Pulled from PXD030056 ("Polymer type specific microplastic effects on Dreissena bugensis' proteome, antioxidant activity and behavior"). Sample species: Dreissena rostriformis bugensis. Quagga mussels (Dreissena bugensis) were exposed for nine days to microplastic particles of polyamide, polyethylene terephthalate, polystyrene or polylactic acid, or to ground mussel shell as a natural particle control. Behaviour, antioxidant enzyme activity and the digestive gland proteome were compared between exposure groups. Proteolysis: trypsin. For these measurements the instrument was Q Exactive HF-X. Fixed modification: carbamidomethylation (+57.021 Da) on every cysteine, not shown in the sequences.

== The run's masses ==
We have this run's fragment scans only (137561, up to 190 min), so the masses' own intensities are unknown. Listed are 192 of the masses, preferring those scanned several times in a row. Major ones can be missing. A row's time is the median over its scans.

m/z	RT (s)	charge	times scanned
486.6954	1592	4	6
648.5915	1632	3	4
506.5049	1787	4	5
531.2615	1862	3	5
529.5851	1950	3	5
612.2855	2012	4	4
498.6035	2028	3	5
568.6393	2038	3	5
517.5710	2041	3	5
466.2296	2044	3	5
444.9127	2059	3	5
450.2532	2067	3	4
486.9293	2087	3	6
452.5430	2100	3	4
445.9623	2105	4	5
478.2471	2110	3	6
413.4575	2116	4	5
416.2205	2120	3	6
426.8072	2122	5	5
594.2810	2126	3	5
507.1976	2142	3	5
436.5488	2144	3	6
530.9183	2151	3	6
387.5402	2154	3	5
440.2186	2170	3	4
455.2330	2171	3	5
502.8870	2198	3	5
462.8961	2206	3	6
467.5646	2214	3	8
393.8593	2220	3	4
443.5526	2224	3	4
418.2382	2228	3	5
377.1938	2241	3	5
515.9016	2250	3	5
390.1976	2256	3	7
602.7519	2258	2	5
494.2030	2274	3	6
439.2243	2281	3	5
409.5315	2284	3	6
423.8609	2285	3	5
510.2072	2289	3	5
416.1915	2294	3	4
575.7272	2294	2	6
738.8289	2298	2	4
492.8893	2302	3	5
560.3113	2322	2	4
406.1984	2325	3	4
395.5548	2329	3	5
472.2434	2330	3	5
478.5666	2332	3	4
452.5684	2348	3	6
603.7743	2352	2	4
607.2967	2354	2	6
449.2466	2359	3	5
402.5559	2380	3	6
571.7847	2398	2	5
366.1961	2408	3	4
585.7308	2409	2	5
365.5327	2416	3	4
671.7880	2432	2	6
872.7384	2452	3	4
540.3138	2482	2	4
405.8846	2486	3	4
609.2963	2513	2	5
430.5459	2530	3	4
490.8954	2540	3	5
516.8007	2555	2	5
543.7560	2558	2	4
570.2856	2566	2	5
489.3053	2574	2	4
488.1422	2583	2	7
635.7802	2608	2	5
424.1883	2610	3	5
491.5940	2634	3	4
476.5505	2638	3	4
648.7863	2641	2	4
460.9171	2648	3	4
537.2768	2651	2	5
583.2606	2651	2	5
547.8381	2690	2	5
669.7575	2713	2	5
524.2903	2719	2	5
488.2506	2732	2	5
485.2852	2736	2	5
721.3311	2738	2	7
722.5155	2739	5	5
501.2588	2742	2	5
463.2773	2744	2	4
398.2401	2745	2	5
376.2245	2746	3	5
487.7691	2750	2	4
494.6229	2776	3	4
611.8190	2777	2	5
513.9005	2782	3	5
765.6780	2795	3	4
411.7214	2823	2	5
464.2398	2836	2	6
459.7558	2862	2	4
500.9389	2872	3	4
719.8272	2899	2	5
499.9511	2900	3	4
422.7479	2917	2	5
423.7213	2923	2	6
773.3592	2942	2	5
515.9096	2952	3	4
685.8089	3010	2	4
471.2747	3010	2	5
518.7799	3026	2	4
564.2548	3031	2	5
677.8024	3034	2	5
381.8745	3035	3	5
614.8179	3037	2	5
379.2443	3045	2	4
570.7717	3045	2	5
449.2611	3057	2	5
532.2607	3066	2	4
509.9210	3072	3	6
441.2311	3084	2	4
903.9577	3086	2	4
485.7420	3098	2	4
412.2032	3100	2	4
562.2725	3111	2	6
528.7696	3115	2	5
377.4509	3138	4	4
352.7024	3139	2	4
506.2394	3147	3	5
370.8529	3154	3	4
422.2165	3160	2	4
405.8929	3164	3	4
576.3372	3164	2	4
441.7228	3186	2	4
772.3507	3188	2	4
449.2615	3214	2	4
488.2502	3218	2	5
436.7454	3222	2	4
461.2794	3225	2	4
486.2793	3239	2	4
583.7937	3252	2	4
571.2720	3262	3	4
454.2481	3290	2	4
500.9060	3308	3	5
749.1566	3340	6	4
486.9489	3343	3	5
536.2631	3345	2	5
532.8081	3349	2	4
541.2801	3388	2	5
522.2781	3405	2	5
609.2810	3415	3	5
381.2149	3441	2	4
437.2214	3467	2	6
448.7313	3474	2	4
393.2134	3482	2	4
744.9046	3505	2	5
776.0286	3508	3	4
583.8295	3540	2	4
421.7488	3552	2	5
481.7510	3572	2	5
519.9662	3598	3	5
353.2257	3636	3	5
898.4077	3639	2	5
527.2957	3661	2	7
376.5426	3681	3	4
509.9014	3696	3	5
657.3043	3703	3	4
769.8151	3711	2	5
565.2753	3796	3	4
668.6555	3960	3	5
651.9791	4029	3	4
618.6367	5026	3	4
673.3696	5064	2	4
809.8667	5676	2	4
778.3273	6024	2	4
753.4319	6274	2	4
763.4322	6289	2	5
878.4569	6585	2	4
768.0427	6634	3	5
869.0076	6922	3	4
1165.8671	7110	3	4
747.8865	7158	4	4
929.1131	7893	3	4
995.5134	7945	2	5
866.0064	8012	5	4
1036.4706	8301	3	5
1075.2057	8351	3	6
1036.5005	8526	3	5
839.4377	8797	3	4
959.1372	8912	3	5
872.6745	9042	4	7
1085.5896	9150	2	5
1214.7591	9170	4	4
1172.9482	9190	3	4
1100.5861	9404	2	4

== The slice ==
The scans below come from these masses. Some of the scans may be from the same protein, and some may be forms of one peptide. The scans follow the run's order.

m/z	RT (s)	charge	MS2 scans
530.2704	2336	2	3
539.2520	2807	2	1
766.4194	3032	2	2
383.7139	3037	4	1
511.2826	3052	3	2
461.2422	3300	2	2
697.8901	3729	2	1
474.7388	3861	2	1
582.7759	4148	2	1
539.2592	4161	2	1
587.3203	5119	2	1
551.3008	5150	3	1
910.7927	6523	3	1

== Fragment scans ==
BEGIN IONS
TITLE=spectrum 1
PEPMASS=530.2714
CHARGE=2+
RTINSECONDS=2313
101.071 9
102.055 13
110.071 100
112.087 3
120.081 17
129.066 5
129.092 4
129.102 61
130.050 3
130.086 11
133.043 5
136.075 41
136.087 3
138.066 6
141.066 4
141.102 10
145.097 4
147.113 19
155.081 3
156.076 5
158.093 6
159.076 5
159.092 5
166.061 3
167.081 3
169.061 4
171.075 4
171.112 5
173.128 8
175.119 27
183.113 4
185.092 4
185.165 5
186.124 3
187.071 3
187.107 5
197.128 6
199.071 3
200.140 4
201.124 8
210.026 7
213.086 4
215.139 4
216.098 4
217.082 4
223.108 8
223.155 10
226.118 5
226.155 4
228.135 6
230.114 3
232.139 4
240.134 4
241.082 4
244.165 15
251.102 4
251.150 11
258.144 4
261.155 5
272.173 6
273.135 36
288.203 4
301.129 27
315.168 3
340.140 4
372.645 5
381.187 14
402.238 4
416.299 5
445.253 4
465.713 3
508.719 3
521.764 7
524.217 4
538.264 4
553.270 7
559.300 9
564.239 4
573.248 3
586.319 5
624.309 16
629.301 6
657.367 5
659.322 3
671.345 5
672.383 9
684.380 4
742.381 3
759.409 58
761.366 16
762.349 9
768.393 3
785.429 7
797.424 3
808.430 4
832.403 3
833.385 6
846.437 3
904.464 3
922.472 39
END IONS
Peak identities:
| m/z | ion |
|---|---|
| 175.119 | y1 +R |
| 232.139 | y2 +G |
| 445.253 | y4 +VN |
| 559.300 | y5 +N |
| 672.383 | y6 +I |
| 759.409 | y7 +S |
| 922.472 | y8 +Y |
| 301.129 | b2 +HY |
| 158.093 | y1-17 |
| 742.381 | y7-17 |
| 904.464 | y8-18 |
| 273.135 | a2 |
| 521.764 | prec-17^2 |
| 173.128 | int(SI-28) |
| 183.113 | int(SI-18) |
| 200.140 | int(IN-28) |
| 201.124 | int(SI) |
| 223.108 | int(YS-28) |
| 228.135 | int(IN) |
| 251.102 | int(YS) |
| 315.168 | int(SIN) |
| 110.071 | imm H |
| 112.087 | imm R-17 |
| 136.075 | imm Y |
Proposed sequence: HYSINVNGR (confidence 0.99)
Protein: Galectin (DPMN_096048, A0A9D4L801, Dreissena polymorpha)

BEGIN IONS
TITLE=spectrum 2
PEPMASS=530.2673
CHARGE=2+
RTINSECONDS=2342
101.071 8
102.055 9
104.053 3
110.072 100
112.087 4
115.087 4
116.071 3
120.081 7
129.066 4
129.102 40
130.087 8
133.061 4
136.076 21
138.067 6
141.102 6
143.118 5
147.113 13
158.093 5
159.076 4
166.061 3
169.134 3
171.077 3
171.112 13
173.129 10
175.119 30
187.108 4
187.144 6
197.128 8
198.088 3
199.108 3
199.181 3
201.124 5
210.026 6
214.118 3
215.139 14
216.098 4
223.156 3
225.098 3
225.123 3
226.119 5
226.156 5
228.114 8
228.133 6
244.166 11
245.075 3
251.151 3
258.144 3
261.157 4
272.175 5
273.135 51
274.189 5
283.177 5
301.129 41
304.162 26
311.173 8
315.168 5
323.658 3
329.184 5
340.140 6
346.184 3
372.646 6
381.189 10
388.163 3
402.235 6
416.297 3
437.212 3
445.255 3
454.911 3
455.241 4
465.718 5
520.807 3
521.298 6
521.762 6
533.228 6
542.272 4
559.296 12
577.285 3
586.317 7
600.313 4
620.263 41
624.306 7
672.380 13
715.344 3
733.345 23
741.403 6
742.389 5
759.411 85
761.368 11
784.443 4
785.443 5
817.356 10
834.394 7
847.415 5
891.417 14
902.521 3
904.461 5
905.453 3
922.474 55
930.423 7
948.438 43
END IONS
Same precursor as scan 1 and at about the same time. Shared peaks include that scan's b2, y1, y4, y5, y6, y7 and y8.
Peak identities:
| m/z | ion |
|---|---|
| 175.119 | y1 +R |
| 346.184 | y3 +NG |
| 445.255 | y4 +V |
| 559.296 | y5 +N |
| 672.380 | y6 +I |
| 759.411 | y7 +S |
| 922.474 | y8 +Y |
| 301.129 | b2 +HY |
| 388.163 | b3 +S |
| 158.093 | y1-17 |
| 542.272 | y5-17 |
| 741.403 | y7-18 |
| 742.389 | y7-17 |
| 904.461 | y8-18 |
| 905.453 | y8-17 |
| 273.135 | a2 |
| 521.762 | prec-17^2 |
| 173.129 | int(SI-28) |
| 201.124 | int(SI) |
| 214.118 | int(NV) |
| 228.133 | int(IN) |
| 315.168 | int(SIN) |
| 110.072 | imm H |
| 112.087 | imm R-17 |
| 136.076 | imm Y |
Proposed sequence: HYSINVNGR (confidence 0.99)
Protein: Galectin (DPMN_096048, A0A9D4L801, Dreissena polymorpha)

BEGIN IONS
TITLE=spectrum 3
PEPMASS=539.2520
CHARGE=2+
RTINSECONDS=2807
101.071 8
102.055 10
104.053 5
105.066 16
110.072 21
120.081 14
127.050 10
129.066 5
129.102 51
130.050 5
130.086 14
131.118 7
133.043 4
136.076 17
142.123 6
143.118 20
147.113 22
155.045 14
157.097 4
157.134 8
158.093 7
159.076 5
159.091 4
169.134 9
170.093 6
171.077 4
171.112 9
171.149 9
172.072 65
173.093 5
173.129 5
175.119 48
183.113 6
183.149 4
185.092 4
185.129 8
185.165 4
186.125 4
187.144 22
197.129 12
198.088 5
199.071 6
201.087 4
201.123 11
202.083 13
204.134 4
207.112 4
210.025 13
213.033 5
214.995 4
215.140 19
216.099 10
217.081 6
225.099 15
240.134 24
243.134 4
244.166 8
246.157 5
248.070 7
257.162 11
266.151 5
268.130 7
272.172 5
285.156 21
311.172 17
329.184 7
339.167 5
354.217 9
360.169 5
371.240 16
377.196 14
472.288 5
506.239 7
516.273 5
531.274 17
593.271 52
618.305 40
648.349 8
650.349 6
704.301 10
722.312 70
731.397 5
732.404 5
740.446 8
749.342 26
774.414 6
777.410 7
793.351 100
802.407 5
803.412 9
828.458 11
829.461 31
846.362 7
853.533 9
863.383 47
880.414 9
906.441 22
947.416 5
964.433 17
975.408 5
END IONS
Peak identities: -
Proposed sequence: none found

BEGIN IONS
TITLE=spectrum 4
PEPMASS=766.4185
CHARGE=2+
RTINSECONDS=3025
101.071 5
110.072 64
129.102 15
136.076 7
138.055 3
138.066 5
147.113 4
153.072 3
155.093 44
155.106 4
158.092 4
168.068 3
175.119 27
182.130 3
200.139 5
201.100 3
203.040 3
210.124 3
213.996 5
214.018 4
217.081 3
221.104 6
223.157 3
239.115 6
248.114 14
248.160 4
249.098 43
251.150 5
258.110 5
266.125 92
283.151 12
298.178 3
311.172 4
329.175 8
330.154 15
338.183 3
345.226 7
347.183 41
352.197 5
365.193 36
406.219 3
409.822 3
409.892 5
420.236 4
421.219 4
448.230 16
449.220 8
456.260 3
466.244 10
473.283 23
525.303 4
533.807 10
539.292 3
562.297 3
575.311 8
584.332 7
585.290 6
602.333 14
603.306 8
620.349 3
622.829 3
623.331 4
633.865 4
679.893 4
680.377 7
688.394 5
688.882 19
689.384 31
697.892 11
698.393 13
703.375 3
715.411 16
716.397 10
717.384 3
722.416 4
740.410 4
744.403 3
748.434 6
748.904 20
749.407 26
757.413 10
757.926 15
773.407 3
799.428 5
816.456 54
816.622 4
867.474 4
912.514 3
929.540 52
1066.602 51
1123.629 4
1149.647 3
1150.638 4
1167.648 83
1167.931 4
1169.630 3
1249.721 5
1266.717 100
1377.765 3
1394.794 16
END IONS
Peak identities:
| m/z | ion |
|---|---|
| 175.119 | y1 +R |
| 345.226 | y3 +GI |
| 473.283 | y4 +Q |
| 602.333 | y5 +E |
| 715.411 | y6 +L |
| 816.456 | y7 +T |
| 929.540 | y8 +I |
| 1066.602 | y9 +H |
| 533.807 | y9^2 |
| 1167.648 | y10 +T |
| 584.332 | y10^2 |
| 1266.717 | y11 +V |
| 633.865 | y11^2 |
| 1394.794 | y12 +Q |
| 697.892 | y12^2 |
| 266.125 | b2 +HQ |
| 365.193 | b3 +V |
| 466.244 | b4 +T |
| 603.306 | b5 +H |
| 716.397 | b6 +I |
| 622.829 | b11^2 |
| 158.092 | y1-17 |
| 456.260 | y4-17 |
| 698.393 | y6-17 |
| 1149.647 | y10-18 |
| 1150.638 | y10-17 |
| 1377.765 | y12-17 |
| 688.882 | y12-18^2 |
| 689.384 | y12-17^2 |
| 248.114 | b2-18 |
| 249.098 | b2-17 |
| 347.183 | b3-18 |
| 448.230 | b4-18 |
| 449.220 | b4-17 |
| 585.290 | b5-18 |
| 799.428 | b7-18 |
| 912.514 | b8-18 |
| 688.394 | a6 |
| 757.413 | prec-18^2 |
| 221.104 | int(TH-18) |
| 223.157 | int(HI-28) |
| 239.115 | int(TH) |
| 251.150 | int(HI) |
| 258.110 | int(EQ) |
| 338.183 | int(VTH) |
| 352.197 | int(THI) |
| 101.071 | imm Q |
| 110.072 | imm H |
Proposed sequence: HQVTHITLEQGIR (confidence 0.99)
Protein: Galectin (DPMN_096048, A0A9D4L801, Dreissena polymorpha)

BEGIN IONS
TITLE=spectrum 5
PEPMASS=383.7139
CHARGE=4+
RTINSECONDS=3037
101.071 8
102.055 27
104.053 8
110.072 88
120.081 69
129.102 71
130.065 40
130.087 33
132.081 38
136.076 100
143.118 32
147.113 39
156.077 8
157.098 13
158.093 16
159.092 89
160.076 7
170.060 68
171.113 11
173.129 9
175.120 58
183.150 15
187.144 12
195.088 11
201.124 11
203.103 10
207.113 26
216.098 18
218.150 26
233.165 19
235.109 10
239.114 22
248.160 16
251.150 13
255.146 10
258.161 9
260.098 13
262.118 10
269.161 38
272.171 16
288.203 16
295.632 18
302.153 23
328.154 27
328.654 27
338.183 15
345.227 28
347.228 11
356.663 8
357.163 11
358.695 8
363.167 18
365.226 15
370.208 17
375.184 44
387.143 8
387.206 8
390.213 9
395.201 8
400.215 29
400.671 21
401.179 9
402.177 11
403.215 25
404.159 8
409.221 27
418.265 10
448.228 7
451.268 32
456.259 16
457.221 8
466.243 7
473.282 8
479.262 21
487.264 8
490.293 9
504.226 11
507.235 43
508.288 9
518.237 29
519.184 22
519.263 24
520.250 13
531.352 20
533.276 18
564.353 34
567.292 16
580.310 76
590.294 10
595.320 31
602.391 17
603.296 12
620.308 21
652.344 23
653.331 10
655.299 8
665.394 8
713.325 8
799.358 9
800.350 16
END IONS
Same neutral mass as scan 4, at another charge and at about the same time. The peaks in common include scan 4's b4, b5, y1, y3 and y4.
Peak identities:
| m/z | ion |
|---|---|
| 175.120 | y1 +R |
| 288.203 | y2 +I |
| 345.227 | y3 +G |
| 473.282 | y4 +Q |
| 466.243 | b4 |
| 603.296 | b5 +H |
| 302.153 | b5^2 |
| 358.695 | b6^2 +I |
| 409.221 | b7^2 +T |
| 158.093 | y1-17 |
| 456.259 | y4-17 |
| 448.228 | b4-18 |
| 400.215 | b7-18^2 |
| 101.071 | imm Q |
| 102.055 | imm E |
| 110.072 | imm H |
Proposed sequence: HQVTHITLEQGIR (confidence 0.99)
Protein: Galectin (DPMN_096048, A0A9D4L801, Dreissena polymorpha)

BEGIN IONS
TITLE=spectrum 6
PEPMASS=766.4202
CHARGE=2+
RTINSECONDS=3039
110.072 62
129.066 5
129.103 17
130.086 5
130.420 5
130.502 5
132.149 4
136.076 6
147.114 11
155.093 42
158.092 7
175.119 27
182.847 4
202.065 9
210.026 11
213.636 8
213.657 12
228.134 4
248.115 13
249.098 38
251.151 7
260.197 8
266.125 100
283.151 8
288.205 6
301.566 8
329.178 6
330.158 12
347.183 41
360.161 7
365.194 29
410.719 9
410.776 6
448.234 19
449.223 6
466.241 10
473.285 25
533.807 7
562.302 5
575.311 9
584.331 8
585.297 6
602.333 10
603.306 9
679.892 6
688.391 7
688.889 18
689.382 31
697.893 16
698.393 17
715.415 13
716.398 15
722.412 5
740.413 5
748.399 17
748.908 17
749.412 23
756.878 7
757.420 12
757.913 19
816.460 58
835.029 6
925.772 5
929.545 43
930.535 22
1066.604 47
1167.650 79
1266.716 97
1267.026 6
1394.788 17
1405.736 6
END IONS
Same neutral mass as scan 5, in a different charge state and at about the same time. Shared peaks include scan 5's b4, b5, y1, y2 and y4.
Peak identities:
| m/z | ion |
|---|---|
| 175.119 | y1 +R |
| 288.205 | y2 +I |
| 473.285 | y4 +QG |
| 602.333 | y5 +E |
| 715.415 | y6 +L |
| 816.460 | y7 +T |
| 929.545 | y8 +I |
| 1066.604 | y9 +H |
| 533.807 | y9^2 |
| 1167.650 | y10 +T |
| 584.331 | y10^2 |
| 1266.716 | y11 +V |
| 1394.788 | y12 +Q |
| 697.893 | y12^2 |
| 266.125 | b2 +HQ |
| 365.194 | b3 +V |
| 466.241 | b4 +T |
| 603.306 | b5 +H |
| 716.398 | b6 +I |
| 158.092 | y1-17 |
| 698.393 | y6-17 |
| 688.889 | y12-18^2 |
| 689.382 | y12-17^2 |
| 248.115 | b2-18 |
| 249.098 | b2-17 |
| 347.183 | b3-18 |
| 448.234 | b4-18 |
| 449.223 | b4-17 |
| 585.297 | b5-18 |
| 575.311 | a5 |
| 688.391 | a6 |
| 757.420 | prec-18^2 |
| 757.913 | prec-17^2 |
| 228.134 | int(QV) |
| 251.151 | int(HI) |
| 110.072 | imm H |
Proposed sequence: HQVTHITLEQGIR (confidence 0.99)
Protein: Galectin (DPMN_096048, A0A9D4L801, Dreissena polymorpha)

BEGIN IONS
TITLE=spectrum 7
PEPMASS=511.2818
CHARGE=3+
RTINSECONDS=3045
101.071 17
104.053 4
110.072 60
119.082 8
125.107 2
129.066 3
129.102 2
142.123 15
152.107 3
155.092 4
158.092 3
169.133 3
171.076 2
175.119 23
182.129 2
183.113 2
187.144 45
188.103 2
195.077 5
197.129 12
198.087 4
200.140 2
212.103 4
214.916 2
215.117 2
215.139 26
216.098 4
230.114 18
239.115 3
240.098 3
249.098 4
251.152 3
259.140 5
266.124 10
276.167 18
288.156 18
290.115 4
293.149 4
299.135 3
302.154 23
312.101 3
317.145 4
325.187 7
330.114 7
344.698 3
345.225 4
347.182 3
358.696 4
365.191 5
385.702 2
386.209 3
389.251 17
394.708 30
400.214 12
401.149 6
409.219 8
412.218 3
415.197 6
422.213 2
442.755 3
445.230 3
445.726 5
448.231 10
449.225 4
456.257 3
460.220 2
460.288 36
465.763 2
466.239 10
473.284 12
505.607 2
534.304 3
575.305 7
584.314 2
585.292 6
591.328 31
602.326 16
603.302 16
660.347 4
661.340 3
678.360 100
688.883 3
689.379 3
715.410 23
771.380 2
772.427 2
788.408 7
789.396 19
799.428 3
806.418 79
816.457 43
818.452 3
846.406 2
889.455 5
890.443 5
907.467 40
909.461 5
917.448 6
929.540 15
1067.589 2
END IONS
The same neutral mass as scan 4, at another charge and at about the same time. Recurring here: that scan's b5, y1, y3, y4, y5, y6, y7 and y8.
Peak identities:
| m/z | ion |
|---|---|
| 175.119 | y1 +R |
| 345.225 | y3 +GI |
| 473.284 | y4 +Q |
| 602.326 | y5 +E |
| 715.410 | y6 +L |
| 816.457 | y7 +T |
| 929.540 | y8 +I |
| 266.124 | b2 +HQ |
| 365.191 | b3 +V |
| 466.239 | b4 +T |
| 603.302 | b5 +H |
| 302.154 | b5^2 |
| 358.696 | b6^2 +I |
| 409.219 | b7^2 +T |
| 465.763 | b8^2 +L |
| 158.092 | y1-17 |
| 456.257 | y4-17 |
| 584.314 | y5-18 |
| 688.883 | y12-18^2 |
| 689.379 | y12-17^2 |
| 249.098 | b2-17 |
| 347.182 | b3-18 |
| 448.231 | b4-18 |
| 585.292 | b5-18 |
| 293.149 | b5-18^2 |
| 799.428 | b7-18 |
| 400.214 | b7-18^2 |
| 575.305 | a5 |
| 505.607 | prec-17^3 |
| 101.071 | imm Q |
| 110.072 | imm H |
Proposed sequence: HQVTHITLEQGIR (confidence 0.99)
Protein: Galectin (DPMN_096048, A0A9D4L801, Dreissena polymorpha)

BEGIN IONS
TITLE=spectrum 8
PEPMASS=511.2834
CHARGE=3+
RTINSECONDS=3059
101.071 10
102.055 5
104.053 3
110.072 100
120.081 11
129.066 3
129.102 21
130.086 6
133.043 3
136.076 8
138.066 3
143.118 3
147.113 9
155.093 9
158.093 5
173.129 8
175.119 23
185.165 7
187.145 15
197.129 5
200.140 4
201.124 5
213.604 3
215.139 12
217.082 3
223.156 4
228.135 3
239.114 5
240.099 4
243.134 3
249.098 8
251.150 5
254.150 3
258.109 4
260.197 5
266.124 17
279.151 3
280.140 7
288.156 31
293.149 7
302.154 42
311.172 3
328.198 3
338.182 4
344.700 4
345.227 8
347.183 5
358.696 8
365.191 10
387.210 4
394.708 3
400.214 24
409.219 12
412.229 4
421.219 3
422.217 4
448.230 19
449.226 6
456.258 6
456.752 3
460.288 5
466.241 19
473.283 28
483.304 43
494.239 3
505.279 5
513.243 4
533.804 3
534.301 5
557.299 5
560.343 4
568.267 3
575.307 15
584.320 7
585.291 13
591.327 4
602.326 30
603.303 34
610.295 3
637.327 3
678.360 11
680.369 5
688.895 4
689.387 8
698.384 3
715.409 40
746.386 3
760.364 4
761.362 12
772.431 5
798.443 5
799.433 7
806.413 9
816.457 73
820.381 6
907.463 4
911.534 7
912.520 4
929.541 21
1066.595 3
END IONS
The same neutral mass as scan 5, at another charge and at about the same time. Shared peaks include that scan's b4, b5, b5^2, b6^2, b7^2, y1, y3 and y4.
Peak identities:
| m/z | ion |
|---|---|
| 175.119 | y1 +R |
| 345.227 | y3 +GI |
| 473.283 | y4 +Q |
| 602.326 | y5 +E |
| 715.409 | y6 +L |
| 816.457 | y7 +T |
| 929.541 | y8 +I |
| 1066.595 | y9 +H |
| 533.804 | y9^2 |
| 266.124 | b2 +HQ |
| 365.191 | b3 +V |
| 466.241 | b4 +T |
| 603.303 | b5 +H |
| 302.154 | b5^2 |
| 358.696 | b6^2 +I |
| 409.219 | b7^2 +T |
| 158.093 | y1-17 |
| 328.198 | y3-17 |
| 456.258 | y4-17 |
| 798.443 | y7-18 |
| 911.534 | y8-18 |
| 249.098 | b2-17 |
| 347.183 | b3-18 |
| 448.230 | b4-18 |
| 585.291 | b5-18 |
| 293.149 | b5-18^2 |
| 400.214 | b7-18^2 |
| 456.752 | b8-18^2 |
| 575.307 | a5 |
| 505.279 | prec-18^3 |
| 173.129 | int(VT-28) |
| 187.145 | int(IT-28) |
| 197.129 | int(IT-18) |
| 200.140 | int(QV-28) |
| 201.124 | int(VT) |
| 215.139 | int(IT) |
| 223.156 | int(HI-28) |
| 228.135 | int(QV) |
| 239.114 | int(TH) |
| 240.099 | int(EQ-18) |
| 243.134 | int(LE) |
| 251.150 | int(HI) |
| 258.109 | int(EQ) |
| 338.182 | int(VTH) |
| 101.071 | imm Q |
| 102.055 | imm E |
| 110.072 | imm H |
Proposed sequence: HQVTHITLEQGIR (confidence 0.99)
Protein: Galectin (DPMN_096048, A0A9D4L801, Dreissena polymorpha)

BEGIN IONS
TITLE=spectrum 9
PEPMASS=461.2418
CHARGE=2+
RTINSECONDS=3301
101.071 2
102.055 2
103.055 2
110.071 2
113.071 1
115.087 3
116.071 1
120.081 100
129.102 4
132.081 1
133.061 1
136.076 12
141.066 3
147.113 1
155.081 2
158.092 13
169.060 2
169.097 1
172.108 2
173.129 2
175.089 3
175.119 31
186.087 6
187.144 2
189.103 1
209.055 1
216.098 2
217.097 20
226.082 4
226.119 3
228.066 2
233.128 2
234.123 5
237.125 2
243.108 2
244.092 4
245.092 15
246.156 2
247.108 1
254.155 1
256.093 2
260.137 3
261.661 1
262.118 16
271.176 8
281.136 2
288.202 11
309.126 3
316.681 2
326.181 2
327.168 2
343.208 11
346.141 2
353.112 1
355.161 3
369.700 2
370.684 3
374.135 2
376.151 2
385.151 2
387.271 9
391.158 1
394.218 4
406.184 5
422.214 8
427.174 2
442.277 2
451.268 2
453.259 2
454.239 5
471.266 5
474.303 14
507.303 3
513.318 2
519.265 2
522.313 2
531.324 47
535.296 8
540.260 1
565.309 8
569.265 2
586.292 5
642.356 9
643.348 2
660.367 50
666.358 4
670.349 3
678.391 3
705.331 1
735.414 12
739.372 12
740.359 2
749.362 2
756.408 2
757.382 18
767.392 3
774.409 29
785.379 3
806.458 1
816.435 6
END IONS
Peak identities:
| m/z | ion |
|---|---|
| 175.119 | y1 +R |
| 288.202 | y2 +I |
| 387.271 | y3 +V |
| 474.303 | y4 +S |
| 531.324 | y5 +G |
| 660.367 | y6 +E |
| 774.409 | y7 +N |
| 262.118 | b2 +FN |
| 391.158 | b3 +E |
| 158.092 | y1-17 |
| 271.176 | y2-17 |
| 513.318 | y5-18 |
| 642.356 | y6-18 |
| 757.382 | y7-17 |
| 245.092 | b2-17 |
| 374.135 | b3-17 |
| 234.123 | a2 |
| 216.098 | int(NE-28) |
| 226.082 | int(NE-18) |
| 244.092 | int(NE) |
| 102.055 | imm E |
| 120.081 | imm F |
Proposed sequence: FNEGSVIR (confidence 0.99)
Protein: Galectin (DPMN_096048, A0A9D4L801, Dreissena polymorpha)
Probable second peptide in the scan: GGGHILPYDQPAR, charge 3, m/z 460.91; its peaks: y2 246.156, y3 343.208, b5 422.214, y4 471.266, b6 535.296, y5 586.292, y6 749.362

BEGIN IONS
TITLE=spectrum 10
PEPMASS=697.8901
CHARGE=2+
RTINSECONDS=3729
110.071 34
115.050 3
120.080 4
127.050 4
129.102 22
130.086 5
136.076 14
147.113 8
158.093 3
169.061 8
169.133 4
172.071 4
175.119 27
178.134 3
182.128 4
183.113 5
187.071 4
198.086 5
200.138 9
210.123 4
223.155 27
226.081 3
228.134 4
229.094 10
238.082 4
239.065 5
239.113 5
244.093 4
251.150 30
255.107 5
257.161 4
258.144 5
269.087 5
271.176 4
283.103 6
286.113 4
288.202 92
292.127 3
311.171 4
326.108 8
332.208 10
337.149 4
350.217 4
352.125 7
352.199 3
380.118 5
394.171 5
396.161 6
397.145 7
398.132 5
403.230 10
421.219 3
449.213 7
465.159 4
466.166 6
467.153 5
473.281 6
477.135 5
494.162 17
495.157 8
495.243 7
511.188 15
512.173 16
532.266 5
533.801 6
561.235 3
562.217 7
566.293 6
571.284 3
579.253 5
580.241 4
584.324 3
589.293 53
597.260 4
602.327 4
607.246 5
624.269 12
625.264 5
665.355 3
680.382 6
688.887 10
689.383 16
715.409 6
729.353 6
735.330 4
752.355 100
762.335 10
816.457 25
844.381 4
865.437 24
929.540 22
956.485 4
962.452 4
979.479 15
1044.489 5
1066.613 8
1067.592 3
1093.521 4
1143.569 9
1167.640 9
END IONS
Relative to scan 4, this peptide measures about 137.06 Da lighter. The peaks in common include scan 4's y5, y6, y7, y8, y9, y9^2, y10 and y10^2. Moved by the same mass: scan 4's b3 to 228.134 (b2 here).
Peak identities:
| m/z | ion |
|---|---|
| 175.119 | y1 +R |
| 288.202 | y2 +I |
| 473.281 | y4 +QG |
| 602.327 | y5 +E |
| 715.409 | y6 +L |
| 816.457 | y7 +T |
| 929.540 | y8 +I |
| 1066.613 | y9 +H |
| 533.801 | y9^2 |
| 1167.640 | y10 +T |
| 584.324 | y10^2 |
| 228.134 | b2 +QV |
| 680.382 | b6 |
| 158.093 | y1-17 |
| 271.176 | y2-17 |
| 210.123 | b2-18 |
| 311.171 | b3-18 |
| 449.213 | b4-17 |
| 200.138 | a2 |
| 688.887 | prec-18^2 |
| 689.383 | prec-17^2 |
| 352.199 | int(THI) |
| 110.071 | imm H |
Proposed sequence: QVTHITLEQGIR (confidence 0.99)
Protein: Galectin (DPMN_096048, A0A9D4L801, Dreissena polymorpha)

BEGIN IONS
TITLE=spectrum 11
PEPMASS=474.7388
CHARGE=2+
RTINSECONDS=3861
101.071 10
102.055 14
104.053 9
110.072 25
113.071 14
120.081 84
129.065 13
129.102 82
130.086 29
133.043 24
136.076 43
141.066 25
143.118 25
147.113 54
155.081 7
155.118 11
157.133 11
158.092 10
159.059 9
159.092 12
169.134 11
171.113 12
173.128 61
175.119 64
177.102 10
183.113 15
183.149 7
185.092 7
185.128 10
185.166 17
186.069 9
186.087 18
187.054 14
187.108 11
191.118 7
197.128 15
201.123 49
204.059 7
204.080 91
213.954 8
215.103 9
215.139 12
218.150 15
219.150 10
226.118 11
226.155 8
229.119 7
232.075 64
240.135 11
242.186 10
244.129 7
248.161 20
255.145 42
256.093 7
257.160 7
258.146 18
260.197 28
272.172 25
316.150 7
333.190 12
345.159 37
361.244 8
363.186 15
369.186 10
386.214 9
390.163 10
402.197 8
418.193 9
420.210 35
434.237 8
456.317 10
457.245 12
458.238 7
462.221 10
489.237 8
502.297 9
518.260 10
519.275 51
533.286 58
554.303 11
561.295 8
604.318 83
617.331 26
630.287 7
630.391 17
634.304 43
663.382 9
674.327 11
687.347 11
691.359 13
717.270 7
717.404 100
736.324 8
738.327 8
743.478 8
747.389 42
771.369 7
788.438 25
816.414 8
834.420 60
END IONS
Peak identities:
| m/z | ion |
|---|---|
| 175.119 | y1 +R |
| 272.172 | y2 +P |
| 386.214 | y3 +N |
| 533.286 | y4 +F |
| 604.318 | y5 +A |
| 717.404 | y6 +L |
| 788.438 | y7 +A |
| 232.075 | b2 +CA |
| 345.159 | b3 +L |
| 158.092 | y1-17 |
| 255.145 | y2-17 |
| 369.186 | y3-17 |
| 133.043 | a1 |
| 204.080 | a2 |
| 120.081 | imm F |
Proposed sequence: CALAFNPR (confidence 0.99)
Protein: Galectin (DPMN_096048, A0A9D4L801, Dreissena polymorpha)

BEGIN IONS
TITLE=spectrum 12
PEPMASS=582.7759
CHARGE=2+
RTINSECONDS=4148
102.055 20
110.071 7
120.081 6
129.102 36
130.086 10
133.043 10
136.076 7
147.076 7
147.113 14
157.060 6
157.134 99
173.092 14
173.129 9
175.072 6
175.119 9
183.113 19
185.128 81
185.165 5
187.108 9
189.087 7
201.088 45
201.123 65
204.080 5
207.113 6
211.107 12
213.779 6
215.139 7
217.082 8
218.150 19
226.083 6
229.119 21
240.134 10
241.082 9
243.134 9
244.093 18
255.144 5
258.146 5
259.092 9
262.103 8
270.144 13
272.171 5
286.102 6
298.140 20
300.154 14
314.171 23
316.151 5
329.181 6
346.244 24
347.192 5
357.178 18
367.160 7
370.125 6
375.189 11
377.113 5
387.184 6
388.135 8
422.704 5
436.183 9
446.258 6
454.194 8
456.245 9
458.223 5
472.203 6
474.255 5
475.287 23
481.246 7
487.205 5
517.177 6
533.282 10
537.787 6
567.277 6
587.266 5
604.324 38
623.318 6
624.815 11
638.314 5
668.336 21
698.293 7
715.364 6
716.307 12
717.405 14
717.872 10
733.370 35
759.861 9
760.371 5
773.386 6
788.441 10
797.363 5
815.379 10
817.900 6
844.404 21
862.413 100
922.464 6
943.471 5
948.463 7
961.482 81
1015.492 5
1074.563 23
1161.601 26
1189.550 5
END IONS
Compared with scan 11, the neutral mass is about 216.07 Da heavier. The peaks in common include that scan's y1, y2, y4, y5, y6 and y7.
Peak identities:
| m/z | ion |
|---|---|
| 175.119 | y1 +R |
| 272.171 | y2 +P |
| 533.282 | y4 +FN |
| 604.324 | y5 +A |
| 717.405 | y6 +L |
| 788.441 | y7 +A |
| 217.082 | b2 +SE |
| 377.113 | b3 +C |
| 255.144 | y2-17 |
| 189.087 | a2 |
| 102.055 | imm E |
| 120.081 | imm F |
| 133.043 | imm C(cam) |
Proposed sequence: SECALAFNPR (confidence 0.90)
Protein: Galectin (DPMN_096048, A0A9D4L801, Dreissena polymorpha)

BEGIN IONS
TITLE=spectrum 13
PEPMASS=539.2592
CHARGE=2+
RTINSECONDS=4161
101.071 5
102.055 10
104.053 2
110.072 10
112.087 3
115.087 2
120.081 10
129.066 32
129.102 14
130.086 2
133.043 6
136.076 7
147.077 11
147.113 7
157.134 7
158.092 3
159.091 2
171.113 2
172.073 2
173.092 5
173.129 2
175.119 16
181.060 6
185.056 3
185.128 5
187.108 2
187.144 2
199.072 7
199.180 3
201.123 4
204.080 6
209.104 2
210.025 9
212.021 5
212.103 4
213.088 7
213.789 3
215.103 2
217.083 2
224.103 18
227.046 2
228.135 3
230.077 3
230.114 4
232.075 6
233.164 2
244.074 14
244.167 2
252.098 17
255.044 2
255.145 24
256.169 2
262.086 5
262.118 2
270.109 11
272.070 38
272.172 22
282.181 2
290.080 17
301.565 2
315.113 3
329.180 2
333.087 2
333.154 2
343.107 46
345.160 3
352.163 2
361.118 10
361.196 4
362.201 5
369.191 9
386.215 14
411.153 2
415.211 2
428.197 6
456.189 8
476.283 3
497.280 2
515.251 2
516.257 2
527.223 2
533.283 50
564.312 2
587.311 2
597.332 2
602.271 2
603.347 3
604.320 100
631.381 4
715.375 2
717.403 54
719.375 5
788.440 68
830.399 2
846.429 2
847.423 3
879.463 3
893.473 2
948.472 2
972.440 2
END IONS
Relative to scan 12, this peptide measures about 87.03 Da lighter. Recurring here: that scan's y1, y2, y4, y5, y6 and y7. Moved by the same mass: scan 12's b3 to 290.080 (b2 here).
Peak identities:
| m/z | ion |
|---|---|
| 175.119 | y1 +R |
| 272.172 | y2 +P |
| 386.215 | y3 +N |
| 533.283 | y4 +F |
| 604.320 | y5 +A |
| 717.403 | y6 +L |
| 788.440 | y7 +A |
| 948.472 | y8 +C |
| 290.080 | b2 +EC |
| 361.118 | b3 +A |
| 158.092 | y1-17 |
| 255.145 | y2-17 |
| 369.191 | y3-17 |
| 516.257 | y4-17 |
| 272.070 | b2-18 |
| 343.107 | b3-18 |
| 456.189 | b4-18 |
| 527.223 | b5-18 |
| 102.055 | a1 |
| 262.086 | a2 |
| 157.134 | int(AL-28) |
| 185.128 | int(AL) |
| 204.080 | int(CA-28) |
| 212.103 | int(NP) |
| 232.075 | int(CA) |
| 262.118 | int(FN) |
| 333.154 | int(AFN) |
| 345.160 | int(CAL) |
| 112.087 | imm R-17 |
| 120.081 | imm F |
| 133.043 | imm C(cam) |
Proposed sequence: ECALAFNPR (confidence 0.99)
Protein: Galectin (DPMN_096048, A0A9D4L801, Dreissena polymorpha)

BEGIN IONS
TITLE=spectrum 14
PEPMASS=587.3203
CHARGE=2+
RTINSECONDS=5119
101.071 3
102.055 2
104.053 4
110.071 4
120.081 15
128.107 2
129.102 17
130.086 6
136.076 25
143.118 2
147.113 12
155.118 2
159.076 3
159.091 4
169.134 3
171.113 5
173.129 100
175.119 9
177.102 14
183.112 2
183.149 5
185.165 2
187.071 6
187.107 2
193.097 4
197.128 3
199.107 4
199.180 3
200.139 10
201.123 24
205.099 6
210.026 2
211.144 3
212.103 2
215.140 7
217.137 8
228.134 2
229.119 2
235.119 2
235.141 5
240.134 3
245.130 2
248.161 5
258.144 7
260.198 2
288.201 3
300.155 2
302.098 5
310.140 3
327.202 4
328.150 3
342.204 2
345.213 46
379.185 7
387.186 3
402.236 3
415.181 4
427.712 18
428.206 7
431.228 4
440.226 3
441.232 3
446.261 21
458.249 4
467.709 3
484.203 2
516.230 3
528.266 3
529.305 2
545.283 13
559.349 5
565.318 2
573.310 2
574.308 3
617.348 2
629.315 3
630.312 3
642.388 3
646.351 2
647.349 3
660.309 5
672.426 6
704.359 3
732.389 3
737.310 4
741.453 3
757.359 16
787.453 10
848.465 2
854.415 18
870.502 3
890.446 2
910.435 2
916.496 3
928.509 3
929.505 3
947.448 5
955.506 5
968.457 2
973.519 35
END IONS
Peak identities:
| m/z | ion |
|---|---|
| 147.113 | y1 +K |
| 248.161 | y2 +T |
| 345.213 | y3 +P |
| 446.261 | y4 +T |
| 559.349 | y5 +L |
| 672.426 | y6 +L |
| 787.453 | y7 +D |
| 916.496 | y8 +E |
| 973.519 | y9 +G |
| 201.123 | b2 +SL |
| 258.144 | b3 +G |
| 387.186 | b4 +E |
| 129.102 | y1-18 |
| 130.086 | y1-17 |
| 327.202 | y3-18 |
| 955.506 | y9-18 |
| 183.112 | b2-18 |
| 240.134 | b3-18 |
| 484.203 | b5-18 |
| 173.129 | a2 |
| 143.118 | int(LG-28) |
| 159.076 | int(GE-28) |
| 171.113 | int(LG) |
| 187.071 | int(GE) |
| 197.128 | int(LT-18) |
| 199.107 | int(TP) |
| 215.140 | int(LT) |
| 229.119 | int(DL) |
| 300.155 | int(LGE) |
| 302.098 | int(GED) |
| 342.204 | int(DLL) |
| 415.181 | int(LGED) |
| 102.055 | imm E |
Proposed sequence: SLGEDLLTPTK (confidence 0.99)
Protein: Phosphoribosylglycinamide synthetase C-domain domain-containing protein (DPMN_129311, A0A9D4JWI8, Dreissena polymorpha)

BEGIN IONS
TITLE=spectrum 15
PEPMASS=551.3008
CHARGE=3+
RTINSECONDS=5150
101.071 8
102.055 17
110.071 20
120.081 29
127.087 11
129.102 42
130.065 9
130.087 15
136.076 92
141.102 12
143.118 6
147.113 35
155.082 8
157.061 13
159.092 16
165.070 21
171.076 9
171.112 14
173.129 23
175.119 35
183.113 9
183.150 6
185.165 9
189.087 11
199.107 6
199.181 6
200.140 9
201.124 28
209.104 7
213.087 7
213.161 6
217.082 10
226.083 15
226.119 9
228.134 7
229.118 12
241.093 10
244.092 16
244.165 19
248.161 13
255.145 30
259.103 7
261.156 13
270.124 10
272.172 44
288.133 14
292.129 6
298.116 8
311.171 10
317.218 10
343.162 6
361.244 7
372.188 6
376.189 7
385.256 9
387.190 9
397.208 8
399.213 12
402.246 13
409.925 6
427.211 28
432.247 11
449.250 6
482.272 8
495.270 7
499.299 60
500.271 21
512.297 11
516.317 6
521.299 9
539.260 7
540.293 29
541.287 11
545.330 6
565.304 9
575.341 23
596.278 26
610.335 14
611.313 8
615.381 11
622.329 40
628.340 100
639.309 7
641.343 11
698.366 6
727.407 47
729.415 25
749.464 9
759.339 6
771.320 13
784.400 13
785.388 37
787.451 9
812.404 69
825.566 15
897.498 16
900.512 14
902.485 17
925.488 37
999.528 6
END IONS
Peak identities:
| m/z | ion |
|---|---|
| 175.119 | y1 +R |
| 272.172 | y2 +P |
| 385.256 | y3 +I |
| 499.299 | y4 +N |
| 628.340 | y5 +E |
| 727.407 | y6 +V |
| 427.211 | b4 |
| 540.293 | b5 +I |
| 641.343 | b6 +T |
| 698.366 | b7 +G |
| 812.404 | b9 +GG |
| 925.488 | b10 +L |
| 255.145 | y2-17 |
| 482.272 | y4-17 |
| 610.335 | y5-18 |
| 611.313 | y5-17 |
| 399.213 | a4 |
| 512.297 | a5 |
| 897.498 | a10 |
| 228.134 | int(GGL) |
| 343.162 | int(VEN) |
| 102.055 | imm E |
| 110.071 | imm H |
| 120.081 | imm F |
Proposed sequence: AFAHITGGGLVENIPR (confidence 0.99)
Protein: Phosphoribosylglycinamide synthetase C-domain domain-containing protein (DPMN_129311, A0A9D4JWI8, Dreissena polymorpha)

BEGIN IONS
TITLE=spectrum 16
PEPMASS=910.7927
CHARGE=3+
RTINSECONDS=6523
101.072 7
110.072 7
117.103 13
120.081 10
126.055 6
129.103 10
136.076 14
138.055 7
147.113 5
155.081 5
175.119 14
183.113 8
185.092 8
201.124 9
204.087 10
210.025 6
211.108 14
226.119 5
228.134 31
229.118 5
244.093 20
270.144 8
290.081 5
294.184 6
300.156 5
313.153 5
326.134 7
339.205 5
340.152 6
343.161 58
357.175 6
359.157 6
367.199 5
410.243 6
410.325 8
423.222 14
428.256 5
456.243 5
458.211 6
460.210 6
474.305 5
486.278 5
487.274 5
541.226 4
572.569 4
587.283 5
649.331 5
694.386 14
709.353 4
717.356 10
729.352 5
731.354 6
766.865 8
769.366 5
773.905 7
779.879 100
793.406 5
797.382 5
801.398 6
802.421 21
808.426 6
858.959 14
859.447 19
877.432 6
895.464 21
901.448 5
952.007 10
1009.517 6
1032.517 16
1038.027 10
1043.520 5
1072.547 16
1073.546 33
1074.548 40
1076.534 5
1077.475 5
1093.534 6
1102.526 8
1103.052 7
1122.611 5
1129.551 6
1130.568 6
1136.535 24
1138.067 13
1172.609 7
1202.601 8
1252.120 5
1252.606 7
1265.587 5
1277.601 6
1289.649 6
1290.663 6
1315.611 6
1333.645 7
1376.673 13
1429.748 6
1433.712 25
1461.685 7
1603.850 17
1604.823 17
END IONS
Peak identities: -
Proposed sequence: none found

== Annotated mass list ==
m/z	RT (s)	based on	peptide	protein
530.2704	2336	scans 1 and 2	HYSINVNGR	Galectin (A0A9D4L801)
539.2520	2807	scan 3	no label	-
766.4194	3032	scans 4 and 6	HQVTHITLEQGIR	Galectin (A0A9D4L801)
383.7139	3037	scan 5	HQVTHITLEQGIR	Galectin (A0A9D4L801)
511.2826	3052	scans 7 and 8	HQVTHITLEQGIR	Galectin (A0A9D4L801)
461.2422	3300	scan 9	FNEGSVIR	Galectin (A0A9D4L801)
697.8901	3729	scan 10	QVTHITLEQGIR	Galectin (A0A9D4L801)
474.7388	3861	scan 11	CALAFNPR	Galectin (A0A9D4L801)
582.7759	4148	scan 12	SECALAFNPR	Galectin (A0A9D4L801)
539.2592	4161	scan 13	ECALAFNPR	Galectin (A0A9D4L801)
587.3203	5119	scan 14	SLGEDLLTPTK	Phosphoribosylglycinamide synthetase C-domain domain-containing protein (A0A9D4JWI8)
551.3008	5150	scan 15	AFAHITGGGLVENIPR	Phosphoribosylglycinamide synthetase C-domain domain-containing protein (A0A9D4JWI8)
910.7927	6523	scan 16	no label	-

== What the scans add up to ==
- Scans 1, 2, 4, 5, 6, 7, 8, 9, 10, 11, 12 and 13: 7 peptides of Galectin (DPMN_096048, A0A9D4L801, Dreissena polymorpha). These scans cover residues 69-86, 121-129 and 141-153 of its 318 residues.
- Scans 14 and 15: 2 peptides of Phosphoribosylglycinamide synthetase C-domain domain-containing protein (DPMN_129311, A0A9D4JWI8, Dreissena polymorpha). These scans cover residues 492-502 and 519-534 of its 842 residues.